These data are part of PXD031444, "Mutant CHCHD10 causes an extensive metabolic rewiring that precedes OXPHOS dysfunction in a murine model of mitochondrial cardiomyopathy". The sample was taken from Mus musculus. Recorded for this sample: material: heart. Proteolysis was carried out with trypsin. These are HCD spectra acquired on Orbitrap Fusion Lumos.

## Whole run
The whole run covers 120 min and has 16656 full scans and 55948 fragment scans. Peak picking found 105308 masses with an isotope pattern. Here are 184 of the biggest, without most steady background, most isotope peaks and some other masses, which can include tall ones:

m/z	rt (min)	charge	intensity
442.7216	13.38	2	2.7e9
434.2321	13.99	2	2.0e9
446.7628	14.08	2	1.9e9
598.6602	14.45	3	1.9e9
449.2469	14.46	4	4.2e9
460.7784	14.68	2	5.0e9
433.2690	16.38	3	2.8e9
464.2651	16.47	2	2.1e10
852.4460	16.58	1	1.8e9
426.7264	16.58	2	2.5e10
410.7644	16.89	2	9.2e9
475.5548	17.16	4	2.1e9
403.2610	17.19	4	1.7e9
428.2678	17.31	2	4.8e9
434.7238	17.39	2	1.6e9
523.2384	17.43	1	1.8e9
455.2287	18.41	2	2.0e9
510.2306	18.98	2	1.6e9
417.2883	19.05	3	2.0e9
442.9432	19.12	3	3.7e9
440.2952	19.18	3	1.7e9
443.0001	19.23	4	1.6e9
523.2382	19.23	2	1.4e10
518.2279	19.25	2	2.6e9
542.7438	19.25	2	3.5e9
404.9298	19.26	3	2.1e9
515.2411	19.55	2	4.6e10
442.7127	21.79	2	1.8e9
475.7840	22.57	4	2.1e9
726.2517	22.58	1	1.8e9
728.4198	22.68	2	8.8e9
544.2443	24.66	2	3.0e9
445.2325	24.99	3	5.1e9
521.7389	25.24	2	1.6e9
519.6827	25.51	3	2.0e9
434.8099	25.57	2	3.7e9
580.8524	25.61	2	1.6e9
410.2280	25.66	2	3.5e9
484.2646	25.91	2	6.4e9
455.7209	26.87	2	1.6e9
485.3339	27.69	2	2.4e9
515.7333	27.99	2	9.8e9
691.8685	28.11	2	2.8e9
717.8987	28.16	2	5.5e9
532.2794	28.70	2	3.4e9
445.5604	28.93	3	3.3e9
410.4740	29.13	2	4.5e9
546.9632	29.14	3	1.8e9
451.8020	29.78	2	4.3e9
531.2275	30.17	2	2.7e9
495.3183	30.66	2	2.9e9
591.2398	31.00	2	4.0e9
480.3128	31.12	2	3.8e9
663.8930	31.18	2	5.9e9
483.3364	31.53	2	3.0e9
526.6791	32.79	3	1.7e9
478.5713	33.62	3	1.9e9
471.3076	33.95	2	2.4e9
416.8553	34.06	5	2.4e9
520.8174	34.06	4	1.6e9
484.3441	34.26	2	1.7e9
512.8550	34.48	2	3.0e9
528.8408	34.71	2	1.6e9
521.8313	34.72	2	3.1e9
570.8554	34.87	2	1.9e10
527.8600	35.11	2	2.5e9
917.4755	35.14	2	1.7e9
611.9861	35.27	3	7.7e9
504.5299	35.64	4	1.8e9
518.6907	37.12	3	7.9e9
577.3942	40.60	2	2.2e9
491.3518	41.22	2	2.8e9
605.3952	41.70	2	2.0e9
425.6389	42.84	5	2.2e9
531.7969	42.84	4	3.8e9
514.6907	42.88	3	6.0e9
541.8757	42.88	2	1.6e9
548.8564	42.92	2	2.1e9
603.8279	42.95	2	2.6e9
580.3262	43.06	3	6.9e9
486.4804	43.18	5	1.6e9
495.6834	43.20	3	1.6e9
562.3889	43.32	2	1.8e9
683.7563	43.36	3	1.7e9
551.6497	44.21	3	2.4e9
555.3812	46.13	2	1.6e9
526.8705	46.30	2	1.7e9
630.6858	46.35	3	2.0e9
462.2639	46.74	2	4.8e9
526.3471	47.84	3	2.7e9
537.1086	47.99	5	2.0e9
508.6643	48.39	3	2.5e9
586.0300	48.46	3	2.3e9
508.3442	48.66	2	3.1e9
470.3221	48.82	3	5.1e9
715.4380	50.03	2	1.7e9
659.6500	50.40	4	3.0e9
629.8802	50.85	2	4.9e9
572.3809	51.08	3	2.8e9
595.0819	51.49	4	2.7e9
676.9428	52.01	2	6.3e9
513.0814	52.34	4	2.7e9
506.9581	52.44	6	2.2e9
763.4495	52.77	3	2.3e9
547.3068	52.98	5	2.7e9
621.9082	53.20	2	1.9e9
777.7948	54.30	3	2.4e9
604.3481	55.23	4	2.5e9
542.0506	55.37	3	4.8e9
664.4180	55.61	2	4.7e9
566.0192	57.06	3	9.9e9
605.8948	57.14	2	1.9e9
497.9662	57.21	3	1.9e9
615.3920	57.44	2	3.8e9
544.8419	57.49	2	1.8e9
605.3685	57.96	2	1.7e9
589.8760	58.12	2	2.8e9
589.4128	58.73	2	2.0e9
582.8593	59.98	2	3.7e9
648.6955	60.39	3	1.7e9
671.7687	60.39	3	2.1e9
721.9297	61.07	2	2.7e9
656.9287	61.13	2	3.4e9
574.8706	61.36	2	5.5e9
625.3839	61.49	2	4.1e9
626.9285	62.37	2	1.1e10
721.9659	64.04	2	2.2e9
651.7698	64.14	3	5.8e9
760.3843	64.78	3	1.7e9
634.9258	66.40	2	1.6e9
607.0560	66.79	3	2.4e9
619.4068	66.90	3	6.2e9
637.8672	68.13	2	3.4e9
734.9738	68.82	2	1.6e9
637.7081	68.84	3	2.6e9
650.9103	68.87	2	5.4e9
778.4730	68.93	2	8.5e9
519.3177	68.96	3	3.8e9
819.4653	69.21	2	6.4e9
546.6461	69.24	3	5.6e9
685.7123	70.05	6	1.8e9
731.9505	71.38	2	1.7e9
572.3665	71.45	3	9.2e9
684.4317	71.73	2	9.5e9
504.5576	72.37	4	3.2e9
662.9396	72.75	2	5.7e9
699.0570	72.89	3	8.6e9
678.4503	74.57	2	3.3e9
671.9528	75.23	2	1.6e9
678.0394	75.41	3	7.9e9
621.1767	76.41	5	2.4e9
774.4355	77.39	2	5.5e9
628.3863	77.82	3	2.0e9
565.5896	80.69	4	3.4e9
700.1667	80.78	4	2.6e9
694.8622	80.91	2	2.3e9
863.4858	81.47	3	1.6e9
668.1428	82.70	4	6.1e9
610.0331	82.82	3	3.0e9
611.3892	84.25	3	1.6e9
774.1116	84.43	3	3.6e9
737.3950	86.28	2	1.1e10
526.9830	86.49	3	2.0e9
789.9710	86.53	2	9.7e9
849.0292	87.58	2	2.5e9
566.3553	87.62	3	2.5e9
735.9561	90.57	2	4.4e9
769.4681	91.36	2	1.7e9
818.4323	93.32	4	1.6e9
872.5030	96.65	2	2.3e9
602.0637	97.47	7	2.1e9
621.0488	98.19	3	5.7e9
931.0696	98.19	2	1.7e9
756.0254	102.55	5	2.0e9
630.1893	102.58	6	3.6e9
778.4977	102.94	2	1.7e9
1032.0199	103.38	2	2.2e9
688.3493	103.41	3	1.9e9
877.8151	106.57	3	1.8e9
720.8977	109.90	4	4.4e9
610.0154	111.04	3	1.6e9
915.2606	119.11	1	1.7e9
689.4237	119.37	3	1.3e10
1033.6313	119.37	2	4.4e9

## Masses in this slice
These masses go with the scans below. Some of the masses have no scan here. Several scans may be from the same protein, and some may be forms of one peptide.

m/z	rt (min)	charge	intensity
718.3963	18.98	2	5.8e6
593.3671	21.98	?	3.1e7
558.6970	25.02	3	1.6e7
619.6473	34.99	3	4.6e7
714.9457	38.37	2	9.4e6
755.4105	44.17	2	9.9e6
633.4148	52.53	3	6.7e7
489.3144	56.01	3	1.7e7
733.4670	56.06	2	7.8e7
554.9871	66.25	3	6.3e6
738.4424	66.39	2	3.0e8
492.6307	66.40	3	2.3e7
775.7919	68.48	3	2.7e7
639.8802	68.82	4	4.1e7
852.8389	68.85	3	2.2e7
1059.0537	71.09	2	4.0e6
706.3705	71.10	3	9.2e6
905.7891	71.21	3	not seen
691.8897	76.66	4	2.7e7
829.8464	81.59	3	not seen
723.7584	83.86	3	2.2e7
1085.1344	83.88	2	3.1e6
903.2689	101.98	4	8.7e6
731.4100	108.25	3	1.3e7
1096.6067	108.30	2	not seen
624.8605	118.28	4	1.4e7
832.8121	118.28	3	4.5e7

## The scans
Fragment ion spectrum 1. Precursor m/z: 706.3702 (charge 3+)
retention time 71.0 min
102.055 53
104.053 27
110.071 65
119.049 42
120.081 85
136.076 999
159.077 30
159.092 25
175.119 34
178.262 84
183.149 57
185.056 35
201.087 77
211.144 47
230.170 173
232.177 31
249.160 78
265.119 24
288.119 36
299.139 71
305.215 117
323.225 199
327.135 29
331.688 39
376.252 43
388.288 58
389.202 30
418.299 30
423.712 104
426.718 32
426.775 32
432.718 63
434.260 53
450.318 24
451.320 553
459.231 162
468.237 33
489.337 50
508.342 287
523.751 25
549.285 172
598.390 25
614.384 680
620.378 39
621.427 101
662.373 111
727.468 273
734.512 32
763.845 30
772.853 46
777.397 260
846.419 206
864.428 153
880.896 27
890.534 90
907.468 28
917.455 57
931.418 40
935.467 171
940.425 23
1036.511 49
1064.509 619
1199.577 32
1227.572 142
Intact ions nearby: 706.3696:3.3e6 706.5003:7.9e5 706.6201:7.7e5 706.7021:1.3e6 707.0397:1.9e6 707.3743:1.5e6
Call: [TMTpro]-EDLDSAEYYLYK[TMTpro], very strong
Annotated peaks:
| m/z | ion |
|---|---|
| 102.055 | imm. E |
| 136.076 | imm. Y |
| 159.077 | int(SA) |
| 201.087 | int(AE) |
| 288.119 | int(SAE) |
| 299.139 | int(YY-CO) |
| 305.215 | intact tag |
| 327.135 | int(YY) |
| 434.260 | b1 |
| 451.320 | y1 |
| 549.285 | b2 |
| 614.384 | y2 |
| 662.373 | b3 |
| 727.468 | y3 |
| 777.397 | b4 |
| 846.419 | b5-H2O |
| 864.428 | b5 |
| 890.534 | y4 |
| 907.468 | a6 |
| 917.455 | b6-H2O |
| 935.467 | b6 |
| 1036.511 | a7 |
| 1064.509 | b7 |
| 1199.577 | a8 |
| 1227.572 | b8 |

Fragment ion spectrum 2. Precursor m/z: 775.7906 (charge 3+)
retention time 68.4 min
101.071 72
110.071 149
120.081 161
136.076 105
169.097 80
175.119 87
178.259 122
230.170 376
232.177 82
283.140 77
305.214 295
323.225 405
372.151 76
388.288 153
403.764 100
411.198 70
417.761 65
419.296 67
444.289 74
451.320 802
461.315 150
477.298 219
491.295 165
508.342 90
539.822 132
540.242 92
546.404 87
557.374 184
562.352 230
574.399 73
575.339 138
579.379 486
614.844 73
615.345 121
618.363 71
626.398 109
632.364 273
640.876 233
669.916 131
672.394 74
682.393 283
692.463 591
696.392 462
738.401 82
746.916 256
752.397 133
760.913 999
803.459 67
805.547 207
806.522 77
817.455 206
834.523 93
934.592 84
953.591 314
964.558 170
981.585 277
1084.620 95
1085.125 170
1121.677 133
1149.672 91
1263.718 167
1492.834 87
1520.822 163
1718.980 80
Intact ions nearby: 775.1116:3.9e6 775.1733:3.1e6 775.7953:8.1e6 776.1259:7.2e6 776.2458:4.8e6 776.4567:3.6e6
Call: [TMTpro]-RIPYFPANQEILQK[TMTpro], very strong
Annotated peaks:
| m/z | ion |
|---|---|
| 101.071 | imm. Q |
| 120.081 | imm. F |
| 136.076 | imm. Y |
| 169.097 | int(PA) |
| 283.140 | int(PAN) |
| 305.214 | intact tag |
| 372.151 | int(NQE) |
| 411.198 | int(PANQ) |
| 417.761 | b4(2+) |
| 451.320 | y1 |
| 461.315 | b1 |
| 491.295 | b5(2+) |
| 539.822 | b6(2+) |
| 540.242 | int(PANQE) |
| 546.404 | a2 |
| 557.374 | b2-NH3 |
| 562.352 | y2-NH3 |
| 574.399 | b2 |
| 575.339 | b7(2+) |
| 579.379 | y2 |
| 632.364 | b8(2+) |
| 692.463 | y3 |
| 696.392 | b9(2+) |
| 752.397 | b10-NH3(2+) |
| 760.913 | b10(2+) |
| 805.547 | y4 |
| 806.522 | a4 |
| 817.455 | b11(2+) |
| 834.523 | b4 |
| 934.592 | y5 |
| 953.591 | a5 |
| 964.558 | b5-NH3 |
| 981.585 | b5 |
| 1121.677 | a7 |
| 1149.672 | b7 |
| 1263.718 | b8 |
| 1520.822 | b10 |

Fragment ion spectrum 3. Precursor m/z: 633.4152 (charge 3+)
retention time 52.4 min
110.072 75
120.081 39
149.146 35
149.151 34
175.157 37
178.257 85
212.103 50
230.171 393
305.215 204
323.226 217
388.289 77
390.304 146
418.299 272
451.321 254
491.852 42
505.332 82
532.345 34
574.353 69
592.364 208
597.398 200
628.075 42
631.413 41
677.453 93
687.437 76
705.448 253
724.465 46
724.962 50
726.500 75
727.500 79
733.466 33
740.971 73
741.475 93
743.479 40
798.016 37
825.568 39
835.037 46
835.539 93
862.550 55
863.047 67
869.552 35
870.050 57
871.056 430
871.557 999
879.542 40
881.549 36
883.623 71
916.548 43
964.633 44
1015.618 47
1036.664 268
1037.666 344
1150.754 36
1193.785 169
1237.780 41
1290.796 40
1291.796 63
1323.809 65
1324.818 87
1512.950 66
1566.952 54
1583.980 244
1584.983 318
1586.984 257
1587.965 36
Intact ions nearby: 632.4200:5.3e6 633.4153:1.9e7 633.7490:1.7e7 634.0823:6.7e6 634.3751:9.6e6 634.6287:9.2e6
Call: [TMTpro]-ISSLPNVK[TMTpro]K[TMTpro], very strong
Annotated peaks:
| m/z | ion |
|---|---|
| 305.215 | intact tag |
| 390.304 | a1 |
| 418.299 | b1 |
| 451.321 | y1 |
| 491.852 | y3(2+) |
| 505.332 | b2 |
| 574.353 | b3-H2O |
| 592.364 | b3 |
| 597.398 | y5(2+) |
| 677.453 | a4 |
| 687.437 | b4-H2O |
| 705.448 | b4 |
| 724.465 | b8(2+) |
| 724.962 | b8(2+) 13C |
| 740.971 | y8(2+) |
| 741.475 | y8(2+) 13C |
| 743.479 | int(PNVK[TMTpro]) |
| 883.623 | y2 |
| 916.548 | b6 |
| 1015.618 | b7 |
| 1193.785 | y5 |

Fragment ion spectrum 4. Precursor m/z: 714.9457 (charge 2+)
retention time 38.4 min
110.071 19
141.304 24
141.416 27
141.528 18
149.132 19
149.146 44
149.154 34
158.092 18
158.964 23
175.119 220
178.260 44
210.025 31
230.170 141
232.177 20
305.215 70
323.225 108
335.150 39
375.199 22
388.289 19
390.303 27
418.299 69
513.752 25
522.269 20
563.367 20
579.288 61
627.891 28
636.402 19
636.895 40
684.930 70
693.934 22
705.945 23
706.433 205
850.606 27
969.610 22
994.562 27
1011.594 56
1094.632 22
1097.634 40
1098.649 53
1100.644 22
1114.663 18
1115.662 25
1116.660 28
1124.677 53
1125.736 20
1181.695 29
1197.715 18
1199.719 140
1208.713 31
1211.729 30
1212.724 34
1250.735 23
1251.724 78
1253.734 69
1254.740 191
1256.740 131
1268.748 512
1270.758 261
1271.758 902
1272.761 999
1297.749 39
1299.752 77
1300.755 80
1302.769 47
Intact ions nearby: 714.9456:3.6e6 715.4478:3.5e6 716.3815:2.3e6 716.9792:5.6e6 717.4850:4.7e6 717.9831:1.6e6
Call: [TMTpro]-LK[TMTpro]GFAER, strong
Annotated peaks:
| m/z | ion |
|---|---|
| 158.092 | y1-NH3 |
| 175.119 | y1 |
| 305.215 | intact tag |
| 375.199 | y3 |
| 390.303 | a1 |
| 418.299 | b1 |
| 522.269 | y4 |
| 563.367 | b5(2+) |
| 579.288 | y5 |
| 627.891 | b6(2+) |
| 705.945 | parent-H2O(2+) |
| 706.433 | parent-NH3(2+) |
| 850.606 | b2 |
| 994.562 | y6-NH3 |
| 1011.594 | y6 |
| 1125.736 | b5 |

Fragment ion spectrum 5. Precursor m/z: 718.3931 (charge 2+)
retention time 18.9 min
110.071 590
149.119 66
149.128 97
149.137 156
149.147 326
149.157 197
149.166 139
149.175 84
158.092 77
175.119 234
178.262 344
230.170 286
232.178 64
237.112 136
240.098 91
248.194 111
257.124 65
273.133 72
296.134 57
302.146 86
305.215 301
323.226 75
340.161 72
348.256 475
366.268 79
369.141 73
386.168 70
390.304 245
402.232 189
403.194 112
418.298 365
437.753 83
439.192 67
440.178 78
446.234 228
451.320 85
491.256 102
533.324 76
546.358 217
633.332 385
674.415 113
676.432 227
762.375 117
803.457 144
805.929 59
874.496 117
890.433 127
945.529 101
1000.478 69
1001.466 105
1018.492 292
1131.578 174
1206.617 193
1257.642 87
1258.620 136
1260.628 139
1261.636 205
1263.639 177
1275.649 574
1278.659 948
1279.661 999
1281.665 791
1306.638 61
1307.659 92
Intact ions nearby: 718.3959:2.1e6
Call: [TMTpro]-LQQEAAATGSR, very strong
Annotated peaks:
| m/z | ion |
|---|---|
| 158.092 | y1-NH3 |
| 175.119 | y1 |
| 302.146 | y3-NH3 |
| 305.215 | intact tag |
| 386.168 | int(QQE) |
| 390.304 | a1 |
| 403.194 | y4-NH3 |
| 418.298 | b1 |
| 491.256 | y5 |
| 546.358 | b2 |
| 633.332 | y7 |
| 674.415 | b3 |
| 762.375 | y8 |
| 803.457 | b4 |
| 874.496 | b5 |
| 890.433 | y9 |
| 945.529 | b6 |
| 1000.478 | y10-H2O |
| 1001.466 | y10-NH3 |
| 1018.492 | y10 |

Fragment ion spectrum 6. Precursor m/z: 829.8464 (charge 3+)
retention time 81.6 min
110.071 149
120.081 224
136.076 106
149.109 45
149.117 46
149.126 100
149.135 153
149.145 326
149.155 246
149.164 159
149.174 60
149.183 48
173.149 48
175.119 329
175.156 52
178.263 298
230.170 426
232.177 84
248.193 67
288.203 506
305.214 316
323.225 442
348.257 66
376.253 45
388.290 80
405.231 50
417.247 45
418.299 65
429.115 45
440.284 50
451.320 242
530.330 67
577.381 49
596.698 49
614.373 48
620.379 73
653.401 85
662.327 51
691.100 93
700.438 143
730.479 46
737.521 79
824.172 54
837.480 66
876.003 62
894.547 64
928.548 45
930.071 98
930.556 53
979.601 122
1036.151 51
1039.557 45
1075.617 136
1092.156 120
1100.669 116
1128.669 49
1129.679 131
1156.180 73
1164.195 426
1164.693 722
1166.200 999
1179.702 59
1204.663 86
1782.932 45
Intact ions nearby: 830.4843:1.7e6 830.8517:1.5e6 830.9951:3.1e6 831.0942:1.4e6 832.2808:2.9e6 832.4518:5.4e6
Call: [TMTpro]-K[TMTpro]GGK[TMTpro]EFVEAVLELR, very strong
Annotated peaks:
| m/z | ion |
|---|---|
| 120.081 | imm. F |
| 175.119 | y1 |
| 288.203 | y2 |
| 305.214 | intact tag |
| 417.247 | y3 |
| 530.330 | y4 |
| 700.438 | y6 |
| 737.521 | b1 |
| 824.172 | parent-NH3(3+) |
| 876.003 | y13(2+) |
| 894.547 | b8(2+) |
| 928.548 | y8 |
| 930.071 | b9(2+) |
| 979.601 | b10(2+) |
| 1036.151 | b11(2+) |
| 1075.617 | y9 |
| 1092.156 | b12-NH3(2+) |
| 1100.669 | b12(2+) |
| 1204.663 | y10 |

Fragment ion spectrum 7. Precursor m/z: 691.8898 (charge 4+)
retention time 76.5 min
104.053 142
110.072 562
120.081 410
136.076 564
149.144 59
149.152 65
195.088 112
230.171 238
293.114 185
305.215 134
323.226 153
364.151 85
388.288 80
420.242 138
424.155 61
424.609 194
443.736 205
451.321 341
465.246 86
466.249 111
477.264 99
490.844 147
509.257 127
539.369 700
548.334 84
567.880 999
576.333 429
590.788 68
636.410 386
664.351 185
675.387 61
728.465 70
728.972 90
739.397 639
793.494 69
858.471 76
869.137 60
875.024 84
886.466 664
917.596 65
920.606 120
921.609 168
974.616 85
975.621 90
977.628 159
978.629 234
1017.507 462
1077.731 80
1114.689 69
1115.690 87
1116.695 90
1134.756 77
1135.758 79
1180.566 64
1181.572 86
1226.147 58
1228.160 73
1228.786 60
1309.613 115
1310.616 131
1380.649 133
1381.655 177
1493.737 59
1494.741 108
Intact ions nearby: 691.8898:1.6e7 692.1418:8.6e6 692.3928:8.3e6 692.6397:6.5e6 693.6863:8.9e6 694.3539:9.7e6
Call: [TMTpro]-DGVYFMYEALHGPPK[TMTpro]K[TMTpro], very strong
Annotated peaks:
| m/z | ion |
|---|---|
| 104.053 | imm. M |
| 110.072 | imm. H |
| 120.081 | imm. F |
| 136.076 | imm. Y |
| 195.088 | int(HG) |
| 293.114 | int(YE) |
| 305.215 | intact tag |
| 364.151 | int(YEA) |
| 420.242 | b1 |
| 424.155 | int(MYE) |
| 424.609 | y6(3+) |
| 451.321 | y1 |
| 477.264 | b2 |
| 490.844 | y3(2+) |
| 539.369 | y4(2+) |
| 548.334 | a3 |
| 567.880 | y5(2+) |
| 576.333 | b3 |
| 636.410 | y6(2+) |
| 728.465 | y8(2+) |
| 728.972 | y8(2+) 13C |
| 739.397 | b4 |
| 858.471 | a5 |
| 886.466 | b5 |
| 1017.507 | b6 |
| 1077.731 | y4 |
| 1134.756 | y5 |
| 1135.758 | y5 13C |
| 1180.566 | b7 |
| 1181.572 | b7 13C |
| 1309.613 | b8 |
| 1310.616 | b8 13C |
| 1380.649 | b9 |
| 1381.655 | b9 13C |
| 1493.737 | b10 |

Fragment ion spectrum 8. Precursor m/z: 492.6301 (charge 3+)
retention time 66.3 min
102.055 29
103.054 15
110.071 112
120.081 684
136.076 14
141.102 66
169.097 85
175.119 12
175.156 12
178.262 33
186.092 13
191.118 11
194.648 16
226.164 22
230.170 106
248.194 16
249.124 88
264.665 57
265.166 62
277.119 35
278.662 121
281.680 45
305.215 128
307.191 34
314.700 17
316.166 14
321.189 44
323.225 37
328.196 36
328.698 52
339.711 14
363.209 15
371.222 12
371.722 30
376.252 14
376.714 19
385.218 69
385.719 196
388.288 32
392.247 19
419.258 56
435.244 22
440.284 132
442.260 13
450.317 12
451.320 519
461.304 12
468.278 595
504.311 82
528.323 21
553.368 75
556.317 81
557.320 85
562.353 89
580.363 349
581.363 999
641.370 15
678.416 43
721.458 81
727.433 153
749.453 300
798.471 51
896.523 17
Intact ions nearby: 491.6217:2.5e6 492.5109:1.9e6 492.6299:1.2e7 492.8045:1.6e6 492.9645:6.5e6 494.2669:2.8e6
Call: [TMTpro]-YLPAFEK[TMTpro], very strong
Annotated peaks:
| m/z | ion |
|---|---|
| 102.055 | imm. E |
| 120.081 | imm. F |
| 136.076 | imm. Y |
| 141.102 | int(PA-CO) |
| 169.097 | int(PA) |
| 226.164 | y1(2+) |
| 249.124 | int(FE-CO) |
| 277.119 | int(FE) |
| 281.680 | y2-H2O(2+) |
| 305.215 | intact tag |
| 316.166 | int(PAF) |
| 440.284 | a1 |
| 451.320 | y1 |
| 468.278 | b1 |
| 553.368 | a2 |
| 562.353 | y2-H2O |
| 580.363 | y2 |
| 581.363 | b2 |
| 678.416 | b3 |
| 721.458 | a4 |
| 727.433 | y3 |
| 749.453 | b4 |
| 798.471 | y4 |
| 896.523 | b5 |

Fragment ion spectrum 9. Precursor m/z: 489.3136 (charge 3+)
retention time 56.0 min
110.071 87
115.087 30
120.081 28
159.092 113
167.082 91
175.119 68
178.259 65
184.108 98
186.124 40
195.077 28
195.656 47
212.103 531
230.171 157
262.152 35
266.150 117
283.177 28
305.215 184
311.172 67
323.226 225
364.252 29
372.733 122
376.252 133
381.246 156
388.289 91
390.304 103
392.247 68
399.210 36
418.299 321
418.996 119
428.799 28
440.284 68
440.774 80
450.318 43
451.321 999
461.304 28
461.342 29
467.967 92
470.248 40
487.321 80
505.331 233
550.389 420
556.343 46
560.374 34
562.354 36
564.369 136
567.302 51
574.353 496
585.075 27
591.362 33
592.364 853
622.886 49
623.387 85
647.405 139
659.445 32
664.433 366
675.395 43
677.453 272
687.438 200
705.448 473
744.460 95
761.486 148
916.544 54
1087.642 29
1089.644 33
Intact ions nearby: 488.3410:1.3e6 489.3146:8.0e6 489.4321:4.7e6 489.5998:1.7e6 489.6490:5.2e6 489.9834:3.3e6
Compared with scan 3, this peptide measures about 432.30 Da lighter. Recurring here: that scan's b1, b2, b3, b4, b6 and y1. Shifted by that mass, divided by the ion's charge: that scan's y5 to 761.486 (y4 here), y5(2+) to 381.246 (y4(2+) here).
Call: [TMTpro]-ISSLPNVK[TMTpro], very strong
Annotated peaks:
| m/z | ion |
|---|---|
| 184.108 | int(PN-CO) |
| 212.103 | int(PN) |
| 305.215 | intact tag |
| 311.172 | int(PNV) |
| 372.733 | y4-NH3(2+) |
| 381.246 | y4(2+) |
| 390.304 | a1 |
| 418.299 | b1 |
| 451.321 | y1 |
| 487.321 | b2-H2O |
| 505.331 | b2 |
| 550.389 | y2 |
| 564.369 | a3 |
| 574.353 | b3-H2O |
| 592.364 | b3 |
| 647.405 | y3-NH3 |
| 664.433 | y3 |
| 677.453 | a4 |
| 687.438 | b4-H2O |
| 705.448 | b4 |
| 744.460 | y4-NH3 |
| 761.486 | y4 |
| 916.544 | b6 |

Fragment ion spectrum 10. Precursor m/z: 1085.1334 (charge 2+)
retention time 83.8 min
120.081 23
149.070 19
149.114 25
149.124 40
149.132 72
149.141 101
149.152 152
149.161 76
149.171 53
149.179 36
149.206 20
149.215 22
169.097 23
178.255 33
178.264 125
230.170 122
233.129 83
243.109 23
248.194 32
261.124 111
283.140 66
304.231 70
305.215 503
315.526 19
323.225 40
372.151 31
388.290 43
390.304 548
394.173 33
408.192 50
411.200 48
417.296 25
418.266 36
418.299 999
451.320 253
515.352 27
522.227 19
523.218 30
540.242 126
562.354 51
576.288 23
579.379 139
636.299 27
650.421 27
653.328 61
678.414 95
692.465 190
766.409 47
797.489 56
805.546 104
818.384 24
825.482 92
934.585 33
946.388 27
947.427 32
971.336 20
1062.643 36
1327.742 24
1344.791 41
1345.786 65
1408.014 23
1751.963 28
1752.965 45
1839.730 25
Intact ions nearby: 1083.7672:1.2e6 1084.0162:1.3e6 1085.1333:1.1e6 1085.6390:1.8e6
Compared with scan 2, the neutral mass is about 156.10 Da lighter. Shared peaks include that scan's y1, y2, y3, y4 and y5. Moved by the same mass: scan 2's b2 to 418.299 (b1 here), b4 to 678.414 (b3 here), b5 to 825.482 (b4 here).
Call: [TMTpro]-IPYFPANQEILQK[TMTpro], very strong
Annotated peaks:
| m/z | ion |
|---|---|
| 120.081 | imm. F |
| 169.097 | int(PA) |
| 233.129 | int(PY-CO) |
| 243.109 | int(NQ) |
| 261.124 | int(PY) |
| 283.140 | int(PAN) |
| 305.215 | intact tag |
| 372.151 | int(NQE) |
| 390.304 | a1 |
| 408.192 | int(PYF) |
| 411.200 | int(PANQ) |
| 418.299 | b1 |
| 451.320 | y1 |
| 515.352 | b2 |
| 540.242 | int(PANQE) |
| 562.354 | y2-NH3 |
| 579.379 | y2 |
| 650.421 | a3 |
| 653.328 | int(PANQEI) |
| 678.414 | b3 |
| 692.465 | y3 |
| 797.489 | a4 |
| 805.546 | y4 |
| 825.482 | b4 |
| 934.585 | y5 |
| 1062.643 | y6 |
| 1327.742 | y9-NH3 |
| 1344.791 | y9 |
| 1345.786 | y9 13C |
| 1751.963 | y12 |
| 1752.965 | y12 13C |

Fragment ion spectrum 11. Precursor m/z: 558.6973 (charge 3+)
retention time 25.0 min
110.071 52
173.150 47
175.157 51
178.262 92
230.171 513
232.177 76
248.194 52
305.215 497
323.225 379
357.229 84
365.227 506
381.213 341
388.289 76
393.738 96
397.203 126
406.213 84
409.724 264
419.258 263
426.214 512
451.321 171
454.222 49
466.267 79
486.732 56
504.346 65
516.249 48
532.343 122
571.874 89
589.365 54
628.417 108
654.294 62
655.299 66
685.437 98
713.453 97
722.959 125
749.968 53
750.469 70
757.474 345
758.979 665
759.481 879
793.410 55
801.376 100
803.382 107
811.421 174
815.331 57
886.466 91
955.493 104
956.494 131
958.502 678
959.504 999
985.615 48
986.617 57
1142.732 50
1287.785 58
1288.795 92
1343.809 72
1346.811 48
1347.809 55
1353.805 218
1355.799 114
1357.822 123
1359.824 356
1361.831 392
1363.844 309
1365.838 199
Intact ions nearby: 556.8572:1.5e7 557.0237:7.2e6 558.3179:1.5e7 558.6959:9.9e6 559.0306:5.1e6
Call: [TMTpro]-NIGTTK[TMTpro]K[TMTpro], moderate; [TMTpro]-NLGTTK[TMTpro]K[TMTpro], very weak
These differ only by I and L, which have the same mass.
Annotated peaks (best match):
| m/z | ion |
|---|---|
| 305.215 | intact tag |
| 419.258 | b1 |
| 451.321 | y1 |
| 504.346 | a2 |
| 532.343 | b2 |
| 571.874 | y5(2+) |
| 589.365 | b3 |
| 628.417 | y6(2+) |
| 1142.732 | y5 |

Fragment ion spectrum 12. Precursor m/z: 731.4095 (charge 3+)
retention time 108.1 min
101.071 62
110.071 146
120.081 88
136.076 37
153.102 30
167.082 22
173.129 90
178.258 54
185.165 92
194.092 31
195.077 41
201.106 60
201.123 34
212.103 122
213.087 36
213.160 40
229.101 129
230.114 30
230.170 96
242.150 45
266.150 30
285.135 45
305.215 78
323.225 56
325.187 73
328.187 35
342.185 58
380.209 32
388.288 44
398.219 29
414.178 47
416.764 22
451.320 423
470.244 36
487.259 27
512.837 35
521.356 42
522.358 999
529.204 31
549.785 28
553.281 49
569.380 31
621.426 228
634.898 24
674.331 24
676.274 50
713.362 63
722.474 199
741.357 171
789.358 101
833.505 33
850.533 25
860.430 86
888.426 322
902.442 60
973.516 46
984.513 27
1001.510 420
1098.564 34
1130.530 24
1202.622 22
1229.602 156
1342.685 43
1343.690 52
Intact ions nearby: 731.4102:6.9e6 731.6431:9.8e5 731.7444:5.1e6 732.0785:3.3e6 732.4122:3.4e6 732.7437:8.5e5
Call: VLDFEHFLPMLQTVAK[TMTpro], very strong
Annotated peaks:
| m/z | ion |
|---|---|
| 101.071 | imm. Q |
| 110.071 | imm. H |
| 120.081 | imm. F |
| 173.129 | int(TV-CO) |
| 185.165 | a2 |
| 201.106 | int(PM-CO) |
| 201.123 | int(TV) |
| 212.103 | int(QT-H2O) |
| 213.160 | b2 |
| 229.101 | int(PM) |
| 230.114 | int(QT) |
| 242.150 | int(LQ) |
| 285.135 | int(HF) |
| 305.215 | intact tag |
| 328.187 | b3 |
| 342.185 | int(LPM) |
| 398.219 | int(HFL) |
| 414.178 | int(FEH) |
| 416.764 | y5-H2O(2+) |
| 451.320 | y1 |
| 470.244 | int(PMLQ) |
| 522.358 | y2 |
| 529.204 | int(DFEH) |
| 549.785 | b9(2+) |
| 621.426 | y3 |
| 713.362 | a6 |
| 722.474 | y4 |
| 741.357 | b6 |
| 833.505 | y5-NH3 |
| 850.533 | y5 |
| 860.430 | a7 |
| 888.426 | b7 |
| 973.516 | a8 |
| 1001.510 | b8 |
| 1098.564 | b9 |
| 1229.602 | b10 |
| 1342.685 | b11 |
| 1343.690 | b11 13C |

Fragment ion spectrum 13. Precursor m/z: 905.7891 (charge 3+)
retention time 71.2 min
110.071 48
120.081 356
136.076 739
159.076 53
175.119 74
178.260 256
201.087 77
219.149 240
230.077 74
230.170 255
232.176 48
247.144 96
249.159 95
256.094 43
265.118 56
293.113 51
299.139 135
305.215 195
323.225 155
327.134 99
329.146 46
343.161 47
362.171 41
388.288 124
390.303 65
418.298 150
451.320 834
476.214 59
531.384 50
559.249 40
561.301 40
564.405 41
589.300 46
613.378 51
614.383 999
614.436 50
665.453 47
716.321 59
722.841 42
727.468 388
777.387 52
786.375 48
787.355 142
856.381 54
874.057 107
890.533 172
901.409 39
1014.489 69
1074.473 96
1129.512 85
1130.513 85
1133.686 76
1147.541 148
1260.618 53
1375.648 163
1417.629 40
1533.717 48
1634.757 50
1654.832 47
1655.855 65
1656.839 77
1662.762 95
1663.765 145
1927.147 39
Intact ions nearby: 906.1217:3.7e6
Relative to scan 1, this peptide measures about 598.26 Da heavier. Shared peaks include scan 1's y1, y2, y3 and y4. Shifted by that mass: that scan's b2 to 1147.541 (b10 here), b3 to 1260.618 (b11 here), b4 to 1375.648 (b12 here), b6 to 1533.717 (b14 here), b7 to 1662.762 (b15 here).
Call: FVDNIASREDLDSAEYYLYK[TMTpro], very strong
Annotated peaks:
| m/z | ion |
|---|---|
| 120.081 | imm. F |
| 136.076 | imm. Y |
| 159.076 | int(AS) |
| 201.087 | int(AE) |
| 219.149 | a2 |
| 230.077 | int(DN) |
| 247.144 | b2 |
| 265.118 | int(EY-CO) |
| 293.113 | int(EY) |
| 299.139 | int(YY-CO) |
| 305.215 | intact tag |
| 327.134 | int(YY) |
| 329.146 | int(VDN) |
| 343.161 | int(DNI) |
| 362.171 | b3 |
| 451.320 | y1 |
| 476.214 | b4 |
| 561.301 | a5 |
| 589.300 | b5 |
| 614.383 | y2 |
| 722.841 | b13-H2O(2+) |
| 727.468 | y3 |
| 890.533 | y4 |
| 1130.513 | b10-NH3 |
| 1147.541 | b10 |
| 1260.618 | b11 |
| 1375.648 | b12 |
| 1533.717 | b14 |
| 1634.757 | a15 |
| 1662.762 | b15 |
| 1663.765 | b15 13C |

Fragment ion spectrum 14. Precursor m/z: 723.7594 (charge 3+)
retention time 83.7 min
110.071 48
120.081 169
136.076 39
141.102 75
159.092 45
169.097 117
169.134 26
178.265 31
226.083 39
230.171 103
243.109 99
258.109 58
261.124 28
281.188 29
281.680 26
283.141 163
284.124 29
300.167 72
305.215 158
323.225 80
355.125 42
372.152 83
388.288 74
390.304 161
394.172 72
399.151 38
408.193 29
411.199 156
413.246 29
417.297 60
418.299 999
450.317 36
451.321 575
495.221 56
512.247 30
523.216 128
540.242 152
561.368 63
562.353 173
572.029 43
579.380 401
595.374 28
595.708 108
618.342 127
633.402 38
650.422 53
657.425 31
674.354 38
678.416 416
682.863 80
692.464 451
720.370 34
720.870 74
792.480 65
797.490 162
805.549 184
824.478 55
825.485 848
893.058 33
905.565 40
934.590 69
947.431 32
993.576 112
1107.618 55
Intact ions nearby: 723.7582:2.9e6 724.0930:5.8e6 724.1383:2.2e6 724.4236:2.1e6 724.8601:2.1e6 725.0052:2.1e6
The same neutral mass as scan 10, in a different charge state and at about the same time. Shared peaks include scan 10's b1, b3, b4, y1, y2, y3, y4 and y5.
Call: [TMTpro]-IPYFPANQEILQK[TMTpro], very strong
Annotated peaks:
| m/z | ion |
|---|---|
| 120.081 | imm. F |
| 136.076 | imm. Y |
| 141.102 | int(PA-CO) |
| 169.097 | int(PA) |
| 243.109 | int(NQ) |
| 258.109 | int(QE) |
| 261.124 | int(PY) |
| 281.680 | y2-NH3(2+) |
| 283.141 | int(PAN) |
| 305.215 | intact tag |
| 372.152 | int(NQE) |
| 390.304 | a1 |
| 408.193 | int(PYF) |
| 411.199 | int(PANQ) |
| 418.299 | b1 |
| 451.321 | y1 |
| 540.242 | int(PANQE) |
| 561.368 | y2-H2O |
| 562.353 | y2-NH3 |
| 579.380 | y2 |
| 650.422 | a3 |
| 678.416 | b3 |
| 692.464 | y3 |
| 797.490 | a4 |
| 805.549 | y4 |
| 825.485 | b4 |
| 934.590 | y5 |
| 993.576 | b6 |
| 1107.618 | b7 |

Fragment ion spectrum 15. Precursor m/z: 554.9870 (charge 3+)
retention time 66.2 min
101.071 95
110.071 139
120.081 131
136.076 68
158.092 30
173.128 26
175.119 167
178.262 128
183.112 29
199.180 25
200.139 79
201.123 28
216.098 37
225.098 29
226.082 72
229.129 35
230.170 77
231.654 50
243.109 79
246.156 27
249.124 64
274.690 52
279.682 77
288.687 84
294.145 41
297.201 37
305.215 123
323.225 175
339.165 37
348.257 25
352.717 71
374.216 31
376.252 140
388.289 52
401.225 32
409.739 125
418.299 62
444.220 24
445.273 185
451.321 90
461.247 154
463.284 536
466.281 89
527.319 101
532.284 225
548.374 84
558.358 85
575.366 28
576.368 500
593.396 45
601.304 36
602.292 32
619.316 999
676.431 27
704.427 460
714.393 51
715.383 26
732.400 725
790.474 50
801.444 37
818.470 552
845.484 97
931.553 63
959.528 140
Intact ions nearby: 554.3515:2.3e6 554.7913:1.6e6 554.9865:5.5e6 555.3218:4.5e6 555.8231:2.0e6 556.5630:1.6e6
Call: [TMTpro]-ASLQNLLSASQAR, very strong
Annotated peaks:
| m/z | ion |
|---|---|
| 101.071 | imm. Q |
| 158.092 | y1-NH3 |
| 173.128 | int(SL-CO) |
| 175.119 | y1 |
| 183.112 | int(SL-H2O) |
| 201.123 | int(SL) |
| 216.098 | int(SQ) |
| 229.129 | y2-NH3 |
| 243.109 | int(QN) |
| 246.156 | y2 |
| 305.215 | intact tag |
| 348.257 | a1 |
| 374.216 | y3 |
| 376.252 | b1 |
| 444.220 | y4-NH3 |
| 445.273 | b2-H2O |
| 461.247 | y4 |
| 463.284 | b2 |
| 532.284 | y5 |
| 548.374 | a3 |
| 558.358 | b3-H2O |
| 576.368 | b3 |
| 601.304 | y6-H2O |
| 602.292 | y6-NH3 |
| 619.316 | y6 |
| 676.431 | a4 |
| 704.427 | b4 |
| 714.393 | y7-H2O |
| 732.400 | y7 |
| 790.474 | a5 |
| 801.444 | b5-NH3 |
| 818.470 | b5 |
| 845.484 | y8 |
| 931.553 | b6 |
| 959.528 | y9 |

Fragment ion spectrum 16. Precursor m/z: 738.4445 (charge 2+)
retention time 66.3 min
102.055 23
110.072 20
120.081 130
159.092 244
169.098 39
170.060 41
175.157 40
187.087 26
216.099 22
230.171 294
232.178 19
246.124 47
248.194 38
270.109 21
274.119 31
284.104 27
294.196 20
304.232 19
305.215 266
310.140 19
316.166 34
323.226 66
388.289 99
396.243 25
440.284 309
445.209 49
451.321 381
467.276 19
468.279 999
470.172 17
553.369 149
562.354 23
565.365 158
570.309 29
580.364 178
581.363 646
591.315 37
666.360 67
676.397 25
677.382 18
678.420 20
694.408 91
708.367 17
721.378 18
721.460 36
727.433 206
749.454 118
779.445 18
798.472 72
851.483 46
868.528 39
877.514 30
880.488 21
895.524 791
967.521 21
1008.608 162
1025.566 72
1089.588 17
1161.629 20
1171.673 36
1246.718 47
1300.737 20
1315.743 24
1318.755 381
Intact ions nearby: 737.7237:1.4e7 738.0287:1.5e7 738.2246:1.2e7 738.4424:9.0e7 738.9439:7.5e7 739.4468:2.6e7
The same neutral mass as scan 8, at another charge and at about the same time. The peaks in common include that scan's b1, b2, b3, b4, y1, y2, y3 and y4.
Call: [TMTpro]-YLPAFEK[TMTpro], very strong
Annotated peaks:
| m/z | ion |
|---|---|
| 102.055 | imm. E |
| 120.081 | imm. F |
| 169.098 | int(PA) |
| 305.215 | intact tag |
| 316.166 | int(PAF) |
| 440.284 | a1 |
| 445.209 | int(PAFE) |
| 451.321 | y1 |
| 468.279 | b1 |
| 553.369 | a2 |
| 562.354 | y2-H2O |
| 580.364 | y2 |
| 581.363 | b2 |
| 678.420 | b3 |
| 721.460 | a4 |
| 727.433 | y3 |
| 749.454 | b4 |
| 798.472 | y4 |
| 877.514 | y5-H2O |
| 895.524 | y5 |
| 1008.608 | y6 |
| 1025.566 | b6 |

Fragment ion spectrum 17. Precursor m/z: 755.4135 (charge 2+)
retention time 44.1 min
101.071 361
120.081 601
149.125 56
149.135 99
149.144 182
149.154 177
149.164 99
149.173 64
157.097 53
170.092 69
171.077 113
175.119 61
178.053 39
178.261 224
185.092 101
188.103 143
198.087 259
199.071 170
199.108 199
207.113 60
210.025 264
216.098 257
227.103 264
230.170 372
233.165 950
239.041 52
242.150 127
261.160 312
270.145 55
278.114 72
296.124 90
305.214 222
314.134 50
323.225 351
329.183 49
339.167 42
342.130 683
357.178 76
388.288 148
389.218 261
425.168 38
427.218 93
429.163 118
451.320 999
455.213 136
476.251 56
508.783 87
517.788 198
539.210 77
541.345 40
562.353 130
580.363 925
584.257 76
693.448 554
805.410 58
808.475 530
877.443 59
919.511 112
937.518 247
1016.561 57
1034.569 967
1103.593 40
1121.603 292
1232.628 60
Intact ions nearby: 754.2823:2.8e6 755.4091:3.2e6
Call: FIQSPEDLEK[TMTpro], very strong
Annotated peaks:
| m/z | ion |
|---|---|
| 101.071 | imm. Q |
| 120.081 | imm. F |
| 157.097 | int(SP-CO) |
| 185.092 | int(SP) |
| 188.103 | int(QS-CO) |
| 198.087 | int(QS-H2O) |
| 199.108 | int(PE-CO) |
| 216.098 | int(QS) |
| 227.103 | int(PE) |
| 233.165 | a2 |
| 242.150 | int(IQ) |
| 261.160 | b2 |
| 296.124 | int(SPE-H2O) |
| 305.214 | intact tag |
| 314.134 | int(SPE) |
| 329.183 | int(IQS) |
| 342.130 | int(PED) |
| 389.218 | b3 |
| 429.163 | int(SPED) |
| 451.320 | y1 |
| 455.213 | int(PEDL) |
| 476.251 | b4 |
| 508.783 | y6-H2O(2+) |
| 517.788 | y6(2+) |
| 562.353 | y2-H2O |
| 580.363 | y2 |
| 584.257 | int(PEDLE) |
| 693.448 | y3 |
| 808.475 | y4 |
| 919.511 | y5-H2O |
| 937.518 | y5 |
| 1016.561 | y6-H2O |
| 1034.569 | y6 |
| 1103.593 | y7-H2O |
| 1121.603 | y7 |
| 1232.628 | y8-NH3 |

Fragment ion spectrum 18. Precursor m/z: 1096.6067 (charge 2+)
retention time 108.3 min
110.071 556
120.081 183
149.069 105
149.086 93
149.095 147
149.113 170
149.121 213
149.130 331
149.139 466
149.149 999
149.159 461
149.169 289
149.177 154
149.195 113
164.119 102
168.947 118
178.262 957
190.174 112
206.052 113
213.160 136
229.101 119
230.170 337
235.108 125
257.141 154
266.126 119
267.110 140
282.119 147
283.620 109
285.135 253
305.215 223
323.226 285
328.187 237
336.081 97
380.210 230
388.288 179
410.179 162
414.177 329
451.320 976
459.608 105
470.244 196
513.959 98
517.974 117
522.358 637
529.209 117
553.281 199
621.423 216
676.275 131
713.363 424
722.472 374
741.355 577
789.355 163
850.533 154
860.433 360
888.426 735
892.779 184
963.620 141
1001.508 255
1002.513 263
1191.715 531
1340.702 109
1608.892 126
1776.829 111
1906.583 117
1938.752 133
The same neutral mass as scan 12, at another charge and at about the same time. Shared peaks include that scan's b6, b7, b8, y1, y2, y3, y4 and y5.
Call: VLDFEHFLPMLQTVAK[TMTpro], very strong
Annotated peaks:
| m/z | ion |
|---|---|
| 110.071 | imm. H |
| 120.081 | imm. F |
| 213.160 | b2 |
| 305.215 | intact tag |
| 328.187 | b3 |
| 414.177 | int(FEH) |
| 451.320 | y1 |
| 470.244 | int(PMLQ) |
| 522.358 | y2 |
| 621.423 | y3 |
| 713.363 | a6 |
| 722.472 | y4 |
| 741.355 | b6 |
| 850.533 | y5 |
| 860.433 | a7 |
| 888.426 | b7 |
| 963.620 | y6 |
| 1001.508 | b8 |
| 1002.513 | b8 13C |
| 1191.715 | y8 |

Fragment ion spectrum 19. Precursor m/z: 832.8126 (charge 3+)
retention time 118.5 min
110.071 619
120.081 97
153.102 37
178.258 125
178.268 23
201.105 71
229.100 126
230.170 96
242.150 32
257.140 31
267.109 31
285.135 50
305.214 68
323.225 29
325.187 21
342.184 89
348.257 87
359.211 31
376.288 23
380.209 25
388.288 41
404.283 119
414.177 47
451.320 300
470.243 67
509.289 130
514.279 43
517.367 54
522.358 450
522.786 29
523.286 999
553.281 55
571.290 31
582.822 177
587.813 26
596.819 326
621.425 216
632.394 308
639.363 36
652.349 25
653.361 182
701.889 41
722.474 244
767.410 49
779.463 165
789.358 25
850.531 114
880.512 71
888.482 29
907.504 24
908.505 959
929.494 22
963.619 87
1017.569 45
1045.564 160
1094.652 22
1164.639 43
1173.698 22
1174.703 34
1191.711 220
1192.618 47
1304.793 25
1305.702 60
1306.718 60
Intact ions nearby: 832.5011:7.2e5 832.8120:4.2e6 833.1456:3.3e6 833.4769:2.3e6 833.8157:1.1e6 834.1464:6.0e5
Compared with scan 12, this peptide measures about 304.21 Da heavier. The peaks in common include that scan's y1, y2, y3, y4 and y5. Moved by the same mass, divided by the ion's charge: scan 12's b2 to 517.367, b3 to 632.394, b6 to 1045.564, b9(2+) to 701.889.
Call: [TMTpro]-VLDFEHFLPMLQTVAK[TMTpro], very strong
Annotated peaks:
| m/z | ion |
|---|---|
| 110.071 | imm. H |
| 120.081 | imm. F |
| 201.105 | int(PM-CO) |
| 229.100 | int(PM) |
| 242.150 | int(LQ) |
| 257.140 | int(HF-CO) |
| 267.109 | int(EH) |
| 285.135 | int(HF) |
| 305.214 | intact tag |
| 342.184 | int(LPM) |
| 376.288 | a1 |
| 404.283 | b1 |
| 414.177 | int(FEH) |
| 451.320 | y1 |
| 470.243 | int(PMLQ) |
| 514.279 | b6-H2O(2+) |
| 517.367 | b2 |
| 522.358 | y2 |
| 523.286 | b6(2+) |
| 571.290 | int(PMLQT) |
| 587.813 | b7-H2O(2+) |
| 596.819 | b7(2+) |
| 621.425 | y3 |
| 632.394 | b3 |
| 653.361 | b8(2+) |
| 701.889 | b9(2+) |
| 722.474 | y4 |
| 767.410 | b10(2+) |
| 779.463 | b4 |
| 850.531 | y5 |
| 880.512 | a5 |
| 908.505 | b5 |
| 929.494 | b13-H2O(2+) |
| 963.619 | y6 |
| 1017.569 | a6 |
| 1045.564 | b6 |
| 1094.652 | y7 |
| 1173.698 | y8-H2O |
| 1191.711 | y8 |
| 1304.793 | y9 |

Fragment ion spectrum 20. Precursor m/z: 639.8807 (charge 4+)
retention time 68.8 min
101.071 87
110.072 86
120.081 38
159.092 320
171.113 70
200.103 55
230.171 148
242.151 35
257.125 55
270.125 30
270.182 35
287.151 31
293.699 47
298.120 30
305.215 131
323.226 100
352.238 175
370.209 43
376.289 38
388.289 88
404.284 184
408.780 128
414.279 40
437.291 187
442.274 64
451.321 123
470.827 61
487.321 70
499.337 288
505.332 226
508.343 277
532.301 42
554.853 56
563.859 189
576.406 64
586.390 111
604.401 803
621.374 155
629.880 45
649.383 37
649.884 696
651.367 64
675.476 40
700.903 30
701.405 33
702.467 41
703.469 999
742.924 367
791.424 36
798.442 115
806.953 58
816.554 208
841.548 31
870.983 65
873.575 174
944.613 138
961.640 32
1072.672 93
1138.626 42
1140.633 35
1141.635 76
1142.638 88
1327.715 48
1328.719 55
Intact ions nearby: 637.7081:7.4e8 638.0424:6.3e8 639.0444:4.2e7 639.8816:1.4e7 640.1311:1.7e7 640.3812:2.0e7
Call: [TMTpro]-VTVVLGAQWGDEGK[TMTpro]GK[TMTpro], very strong
Annotated peaks:
| m/z | ion |
|---|---|
| 101.071 | imm. Q |
| 159.092 | imm. W |
| 171.113 | int(LG) |
| 200.103 | int(AQ) |
| 242.151 | int(LGA) |
| 257.125 | int(GAQ) |
| 270.182 | int(VLG) |
| 305.215 | intact tag |
| 370.209 | int(LGAQ) |
| 376.289 | a1 |
| 404.284 | b1 |
| 451.321 | y1 |
| 470.827 | y3(2+) |
| 487.321 | b2-H2O |
| 499.337 | y4(2+) |
| 505.332 | b2 |
| 508.343 | y2 |
| 554.853 | y5-H2O(2+) |
| 563.859 | y5(2+) |
| 576.406 | a3 |
| 586.390 | b3-H2O |
| 604.401 | b3 |
| 621.374 | y6(2+) |
| 649.884 | y7(2+) |
| 675.476 | a4 |
| 703.469 | b4 |
| 742.924 | y8(2+) |
| 798.442 | y9-NH3(2+) |
| 806.953 | y9(2+) |
| 816.554 | b5 |
| 870.983 | y11(2+) |
| 873.575 | b6 |
| 944.613 | b7 |
| 1072.672 | b8 |

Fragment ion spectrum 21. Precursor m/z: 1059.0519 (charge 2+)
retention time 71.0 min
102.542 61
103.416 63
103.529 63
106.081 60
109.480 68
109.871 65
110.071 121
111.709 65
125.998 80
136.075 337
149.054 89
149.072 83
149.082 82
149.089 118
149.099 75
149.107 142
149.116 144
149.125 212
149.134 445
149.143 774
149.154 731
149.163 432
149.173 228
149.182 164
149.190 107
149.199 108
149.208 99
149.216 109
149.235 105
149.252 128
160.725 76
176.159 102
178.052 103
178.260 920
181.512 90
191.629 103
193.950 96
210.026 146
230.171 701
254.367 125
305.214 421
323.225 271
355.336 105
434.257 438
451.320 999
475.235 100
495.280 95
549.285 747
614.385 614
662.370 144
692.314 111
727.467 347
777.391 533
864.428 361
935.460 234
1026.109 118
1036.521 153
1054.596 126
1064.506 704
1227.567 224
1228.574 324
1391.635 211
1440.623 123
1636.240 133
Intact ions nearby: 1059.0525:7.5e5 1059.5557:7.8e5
The same neutral mass as scan 1, at another charge and at about the same time. The peaks in common include scan 1's b4, b5, b6, b7, b8, y1, y2 and y3.
Call: [TMTpro]-EDLDSAEYYLYK[TMTpro], very strong
Annotated peaks:
| m/z | ion |
|---|---|
| 136.075 | imm. Y |
| 305.214 | intact tag |
| 434.257 | b1 |
| 451.320 | y1 |
| 549.285 | b2 |
| 614.385 | y2 |
| 662.370 | b3 |
| 727.467 | y3 |
| 777.391 | b4 |
| 864.428 | b5 |
| 935.460 | b6 |
| 1064.506 | b7 |
| 1227.567 | b8 |
| 1228.574 | b8 13C |

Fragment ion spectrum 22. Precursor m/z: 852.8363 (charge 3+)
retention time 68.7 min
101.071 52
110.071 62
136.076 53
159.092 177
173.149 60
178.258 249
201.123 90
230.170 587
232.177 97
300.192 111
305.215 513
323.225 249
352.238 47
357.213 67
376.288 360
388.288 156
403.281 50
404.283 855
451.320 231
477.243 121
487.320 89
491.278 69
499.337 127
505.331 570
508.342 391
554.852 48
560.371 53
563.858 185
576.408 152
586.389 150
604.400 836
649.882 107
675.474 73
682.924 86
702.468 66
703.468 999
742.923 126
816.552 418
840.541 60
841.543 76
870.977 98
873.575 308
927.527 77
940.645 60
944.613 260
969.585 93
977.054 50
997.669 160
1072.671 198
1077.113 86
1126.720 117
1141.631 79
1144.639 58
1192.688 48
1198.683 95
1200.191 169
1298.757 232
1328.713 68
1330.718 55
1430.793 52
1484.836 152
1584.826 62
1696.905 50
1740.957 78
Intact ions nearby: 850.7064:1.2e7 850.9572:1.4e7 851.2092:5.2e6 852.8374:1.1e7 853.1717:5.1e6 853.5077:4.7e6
Same neutral mass as scan 20, at another charge and at about the same time. The peaks in common include scan 20's b8, y1, y2, y4(2+), y5(2+), y7(2+), y8(2+) and y11(2+).
Call: [TMTpro]-VTVVLGAQWGDEGK[TMTpro]GK[TMTpro], very strong
Annotated peaks:
| m/z | ion |
|---|---|
| 101.071 | imm. Q |
| 159.092 | imm. W |
| 201.123 | int(TV) |
| 300.192 | int(TVV) |
| 305.215 | intact tag |
| 376.288 | a1 |
| 404.283 | b1 |
| 451.320 | y1 |
| 487.320 | b2-H2O |
| 499.337 | y4(2+) |
| 505.331 | b2 |
| 508.342 | y2 |
| 554.852 | y5-H2O(2+) |
| 563.858 | y5(2+) |
| 576.408 | a3 |
| 586.389 | b3-H2O |
| 604.400 | b3 |
| 649.882 | y7(2+) |
| 675.474 | a4 |
| 703.468 | b4 |
| 742.923 | y8(2+) |
| 816.552 | b5 |
| 870.977 | y11(2+) |
| 873.575 | b6 |
| 927.527 | y12(2+) |
| 940.645 | y3 |
| 944.613 | b7 |
| 977.054 | y13(2+) |
| 997.669 | y4 |
| 1072.671 | b8 |
| 1077.113 | y15(2+) |
| 1298.757 | y7 |
| 1430.793 | b11 |
| 1484.836 | y8 |
| 1740.957 | y11 |

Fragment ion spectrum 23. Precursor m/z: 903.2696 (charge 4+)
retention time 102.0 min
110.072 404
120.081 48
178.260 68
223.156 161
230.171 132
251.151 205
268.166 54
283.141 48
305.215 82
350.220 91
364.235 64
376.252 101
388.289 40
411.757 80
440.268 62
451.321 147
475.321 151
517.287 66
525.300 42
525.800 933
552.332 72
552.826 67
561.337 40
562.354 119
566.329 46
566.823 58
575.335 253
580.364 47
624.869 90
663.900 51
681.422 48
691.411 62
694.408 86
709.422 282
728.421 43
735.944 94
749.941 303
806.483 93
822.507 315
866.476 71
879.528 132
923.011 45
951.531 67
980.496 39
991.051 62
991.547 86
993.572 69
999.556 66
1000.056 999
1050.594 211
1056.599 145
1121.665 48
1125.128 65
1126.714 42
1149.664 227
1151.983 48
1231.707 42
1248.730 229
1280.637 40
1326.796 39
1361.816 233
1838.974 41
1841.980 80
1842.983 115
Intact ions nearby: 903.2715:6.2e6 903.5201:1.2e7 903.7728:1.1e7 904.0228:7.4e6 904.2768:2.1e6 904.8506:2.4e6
Call: [TMTpro]-AVSFIGNGVVIHLPGLFEEAEK[TMTpro]NEK[TMTpro], very strong
Annotated peaks:
| m/z | ion |
|---|---|
| 110.072 | imm. H |
| 120.081 | imm. F |
| 223.156 | int(IH-CO) |
| 251.151 | int(IH) |
| 268.166 | int(LPG) |
| 305.215 | intact tag |
| 350.220 | int(VIH) |
| 364.235 | int(IHL) |
| 376.252 | b1 |
| 451.321 | y1 |
| 475.321 | b2 |
| 562.354 | b3 |
| 580.364 | y2 |
| 663.900 | y6(2+) |
| 681.422 | a4 |
| 691.411 | b4-H2O |
| 694.408 | y3 |
| 709.422 | b4 |
| 728.421 | y7(2+) |
| 749.941 | b12(2+) |
| 806.483 | b13(2+) |
| 822.507 | b5 |
| 866.476 | y9(2+) |
| 879.528 | b6 |
| 923.011 | y10(2+) |
| 951.531 | y11(2+) |
| 991.051 | y12-H2O(2+) |
| 991.547 | y12-NH3(2+) |
| 993.572 | b7 |
| 1000.056 | y12(2+) |
| 1050.594 | b8 |
| 1056.599 | y13(2+) |
| 1121.665 | a9 |
| 1125.128 | y14(2+) |
| 1126.714 | y4 |
| 1149.664 | b9 |
| 1231.707 | b10-NH3 |
| 1248.730 | b10 |
| 1326.796 | y6 |
| 1361.816 | b11 |

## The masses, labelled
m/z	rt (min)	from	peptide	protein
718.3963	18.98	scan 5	[TMTpro]-LQQEAAATGSR	Adss1
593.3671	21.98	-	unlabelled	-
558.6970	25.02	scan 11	[TMTpro]-NIGTTK[TMTpro]K[TMTpro] (I or L uncertain)	Adss1 (or a close relative)
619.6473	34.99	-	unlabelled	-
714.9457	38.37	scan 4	[TMTpro]-LK[TMTpro]GFAER	Adss1 (or a close relative)
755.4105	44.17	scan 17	FIQSPEDLEK[TMTpro]	Gsta1 (or a close relative)
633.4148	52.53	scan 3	[TMTpro]-ISSLPNVK[TMTpro]K[TMTpro]	Gsta1 (or a close relative)
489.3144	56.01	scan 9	[TMTpro]-ISSLPNVK[TMTpro]	Gsta1 (or a close relative)
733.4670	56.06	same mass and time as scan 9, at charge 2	[TMTpro]-ISSLPNVK[TMTpro]	Gsta1 (or a close relative)
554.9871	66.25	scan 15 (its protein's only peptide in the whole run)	[TMTpro]-ASLQNLLSASQAR	Fah (rests on one peptide)
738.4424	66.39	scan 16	[TMTpro]-YLPAFEK[TMTpro]	Gsta1 (or a close relative)
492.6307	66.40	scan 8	[TMTpro]-YLPAFEK[TMTpro]	Gsta1 (or a close relative)
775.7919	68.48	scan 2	[TMTpro]-RIPYFPANQEILQK[TMTpro]	Adss1
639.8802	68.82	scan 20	[TMTpro]-VTVVLGAQWGDEGK[TMTpro]GK[TMTpro]	Adss1 (or a close relative)
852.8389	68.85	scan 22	[TMTpro]-VTVVLGAQWGDEGK[TMTpro]GK[TMTpro]	Adss1 (or a close relative)
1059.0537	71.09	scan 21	[TMTpro]-EDLDSAEYYLYK[TMTpro]	Mrps27
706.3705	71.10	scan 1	[TMTpro]-EDLDSAEYYLYK[TMTpro]	Mrps27
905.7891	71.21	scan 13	FVDNIASREDLDSAEYYLYK[TMTpro]	Mrps27
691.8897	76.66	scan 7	[TMTpro]-DGVYFMYEALHGPPK[TMTpro]K[TMTpro]	Adss1
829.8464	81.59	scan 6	[TMTpro]-K[TMTpro]GGK[TMTpro]EFVEAVLELR	Macroh2a1
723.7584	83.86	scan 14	[TMTpro]-IPYFPANQEILQK[TMTpro]	Adss1
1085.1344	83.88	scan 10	[TMTpro]-IPYFPANQEILQK[TMTpro]	Adss1
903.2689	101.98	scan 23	[TMTpro]-AVSFIGNGVVIHLPGLFEEAEK[TMTpro]NEK[TMTpro]	Adss1
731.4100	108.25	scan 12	VLDFEHFLPMLQTVAK[TMTpro]	Myl6
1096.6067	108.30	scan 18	VLDFEHFLPMLQTVAK[TMTpro]	Myl6
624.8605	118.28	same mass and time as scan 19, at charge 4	[TMTpro]-VLDFEHFLPMLQTVAK[TMTpro]	Myl6
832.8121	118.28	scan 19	[TMTpro]-VLDFEHFLPMLQTVAK[TMTpro]	Myl6

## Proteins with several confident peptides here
- Scans 1, 13 and 21: 2 peptides of Small ribosomal subunit protein mS27 (Mrps27, Q8BK72). These scans cover residues 75-94 of its 415 residues.
- Scans 2, 4, 5, 7, 10, 11, 14, 20, 22 and 23: 8 peptides of Adenylosuccinate synthetase isozyme 1 (Adss1, P28650). These scans cover residues 22-48, 94-118, 159-165, 221-227, 234-249 and 385-398 of its 457 residues. 3 of the peptides could also come from a close relative.
- Scans 3, 8, 9, 16 and 17: 4 peptides of Glutathione S-transferase A1 (Gsta1, P13745). These scans cover residues 34-43, 132-138 and 188-196 of its 223 residues. Each could also come from a close relative.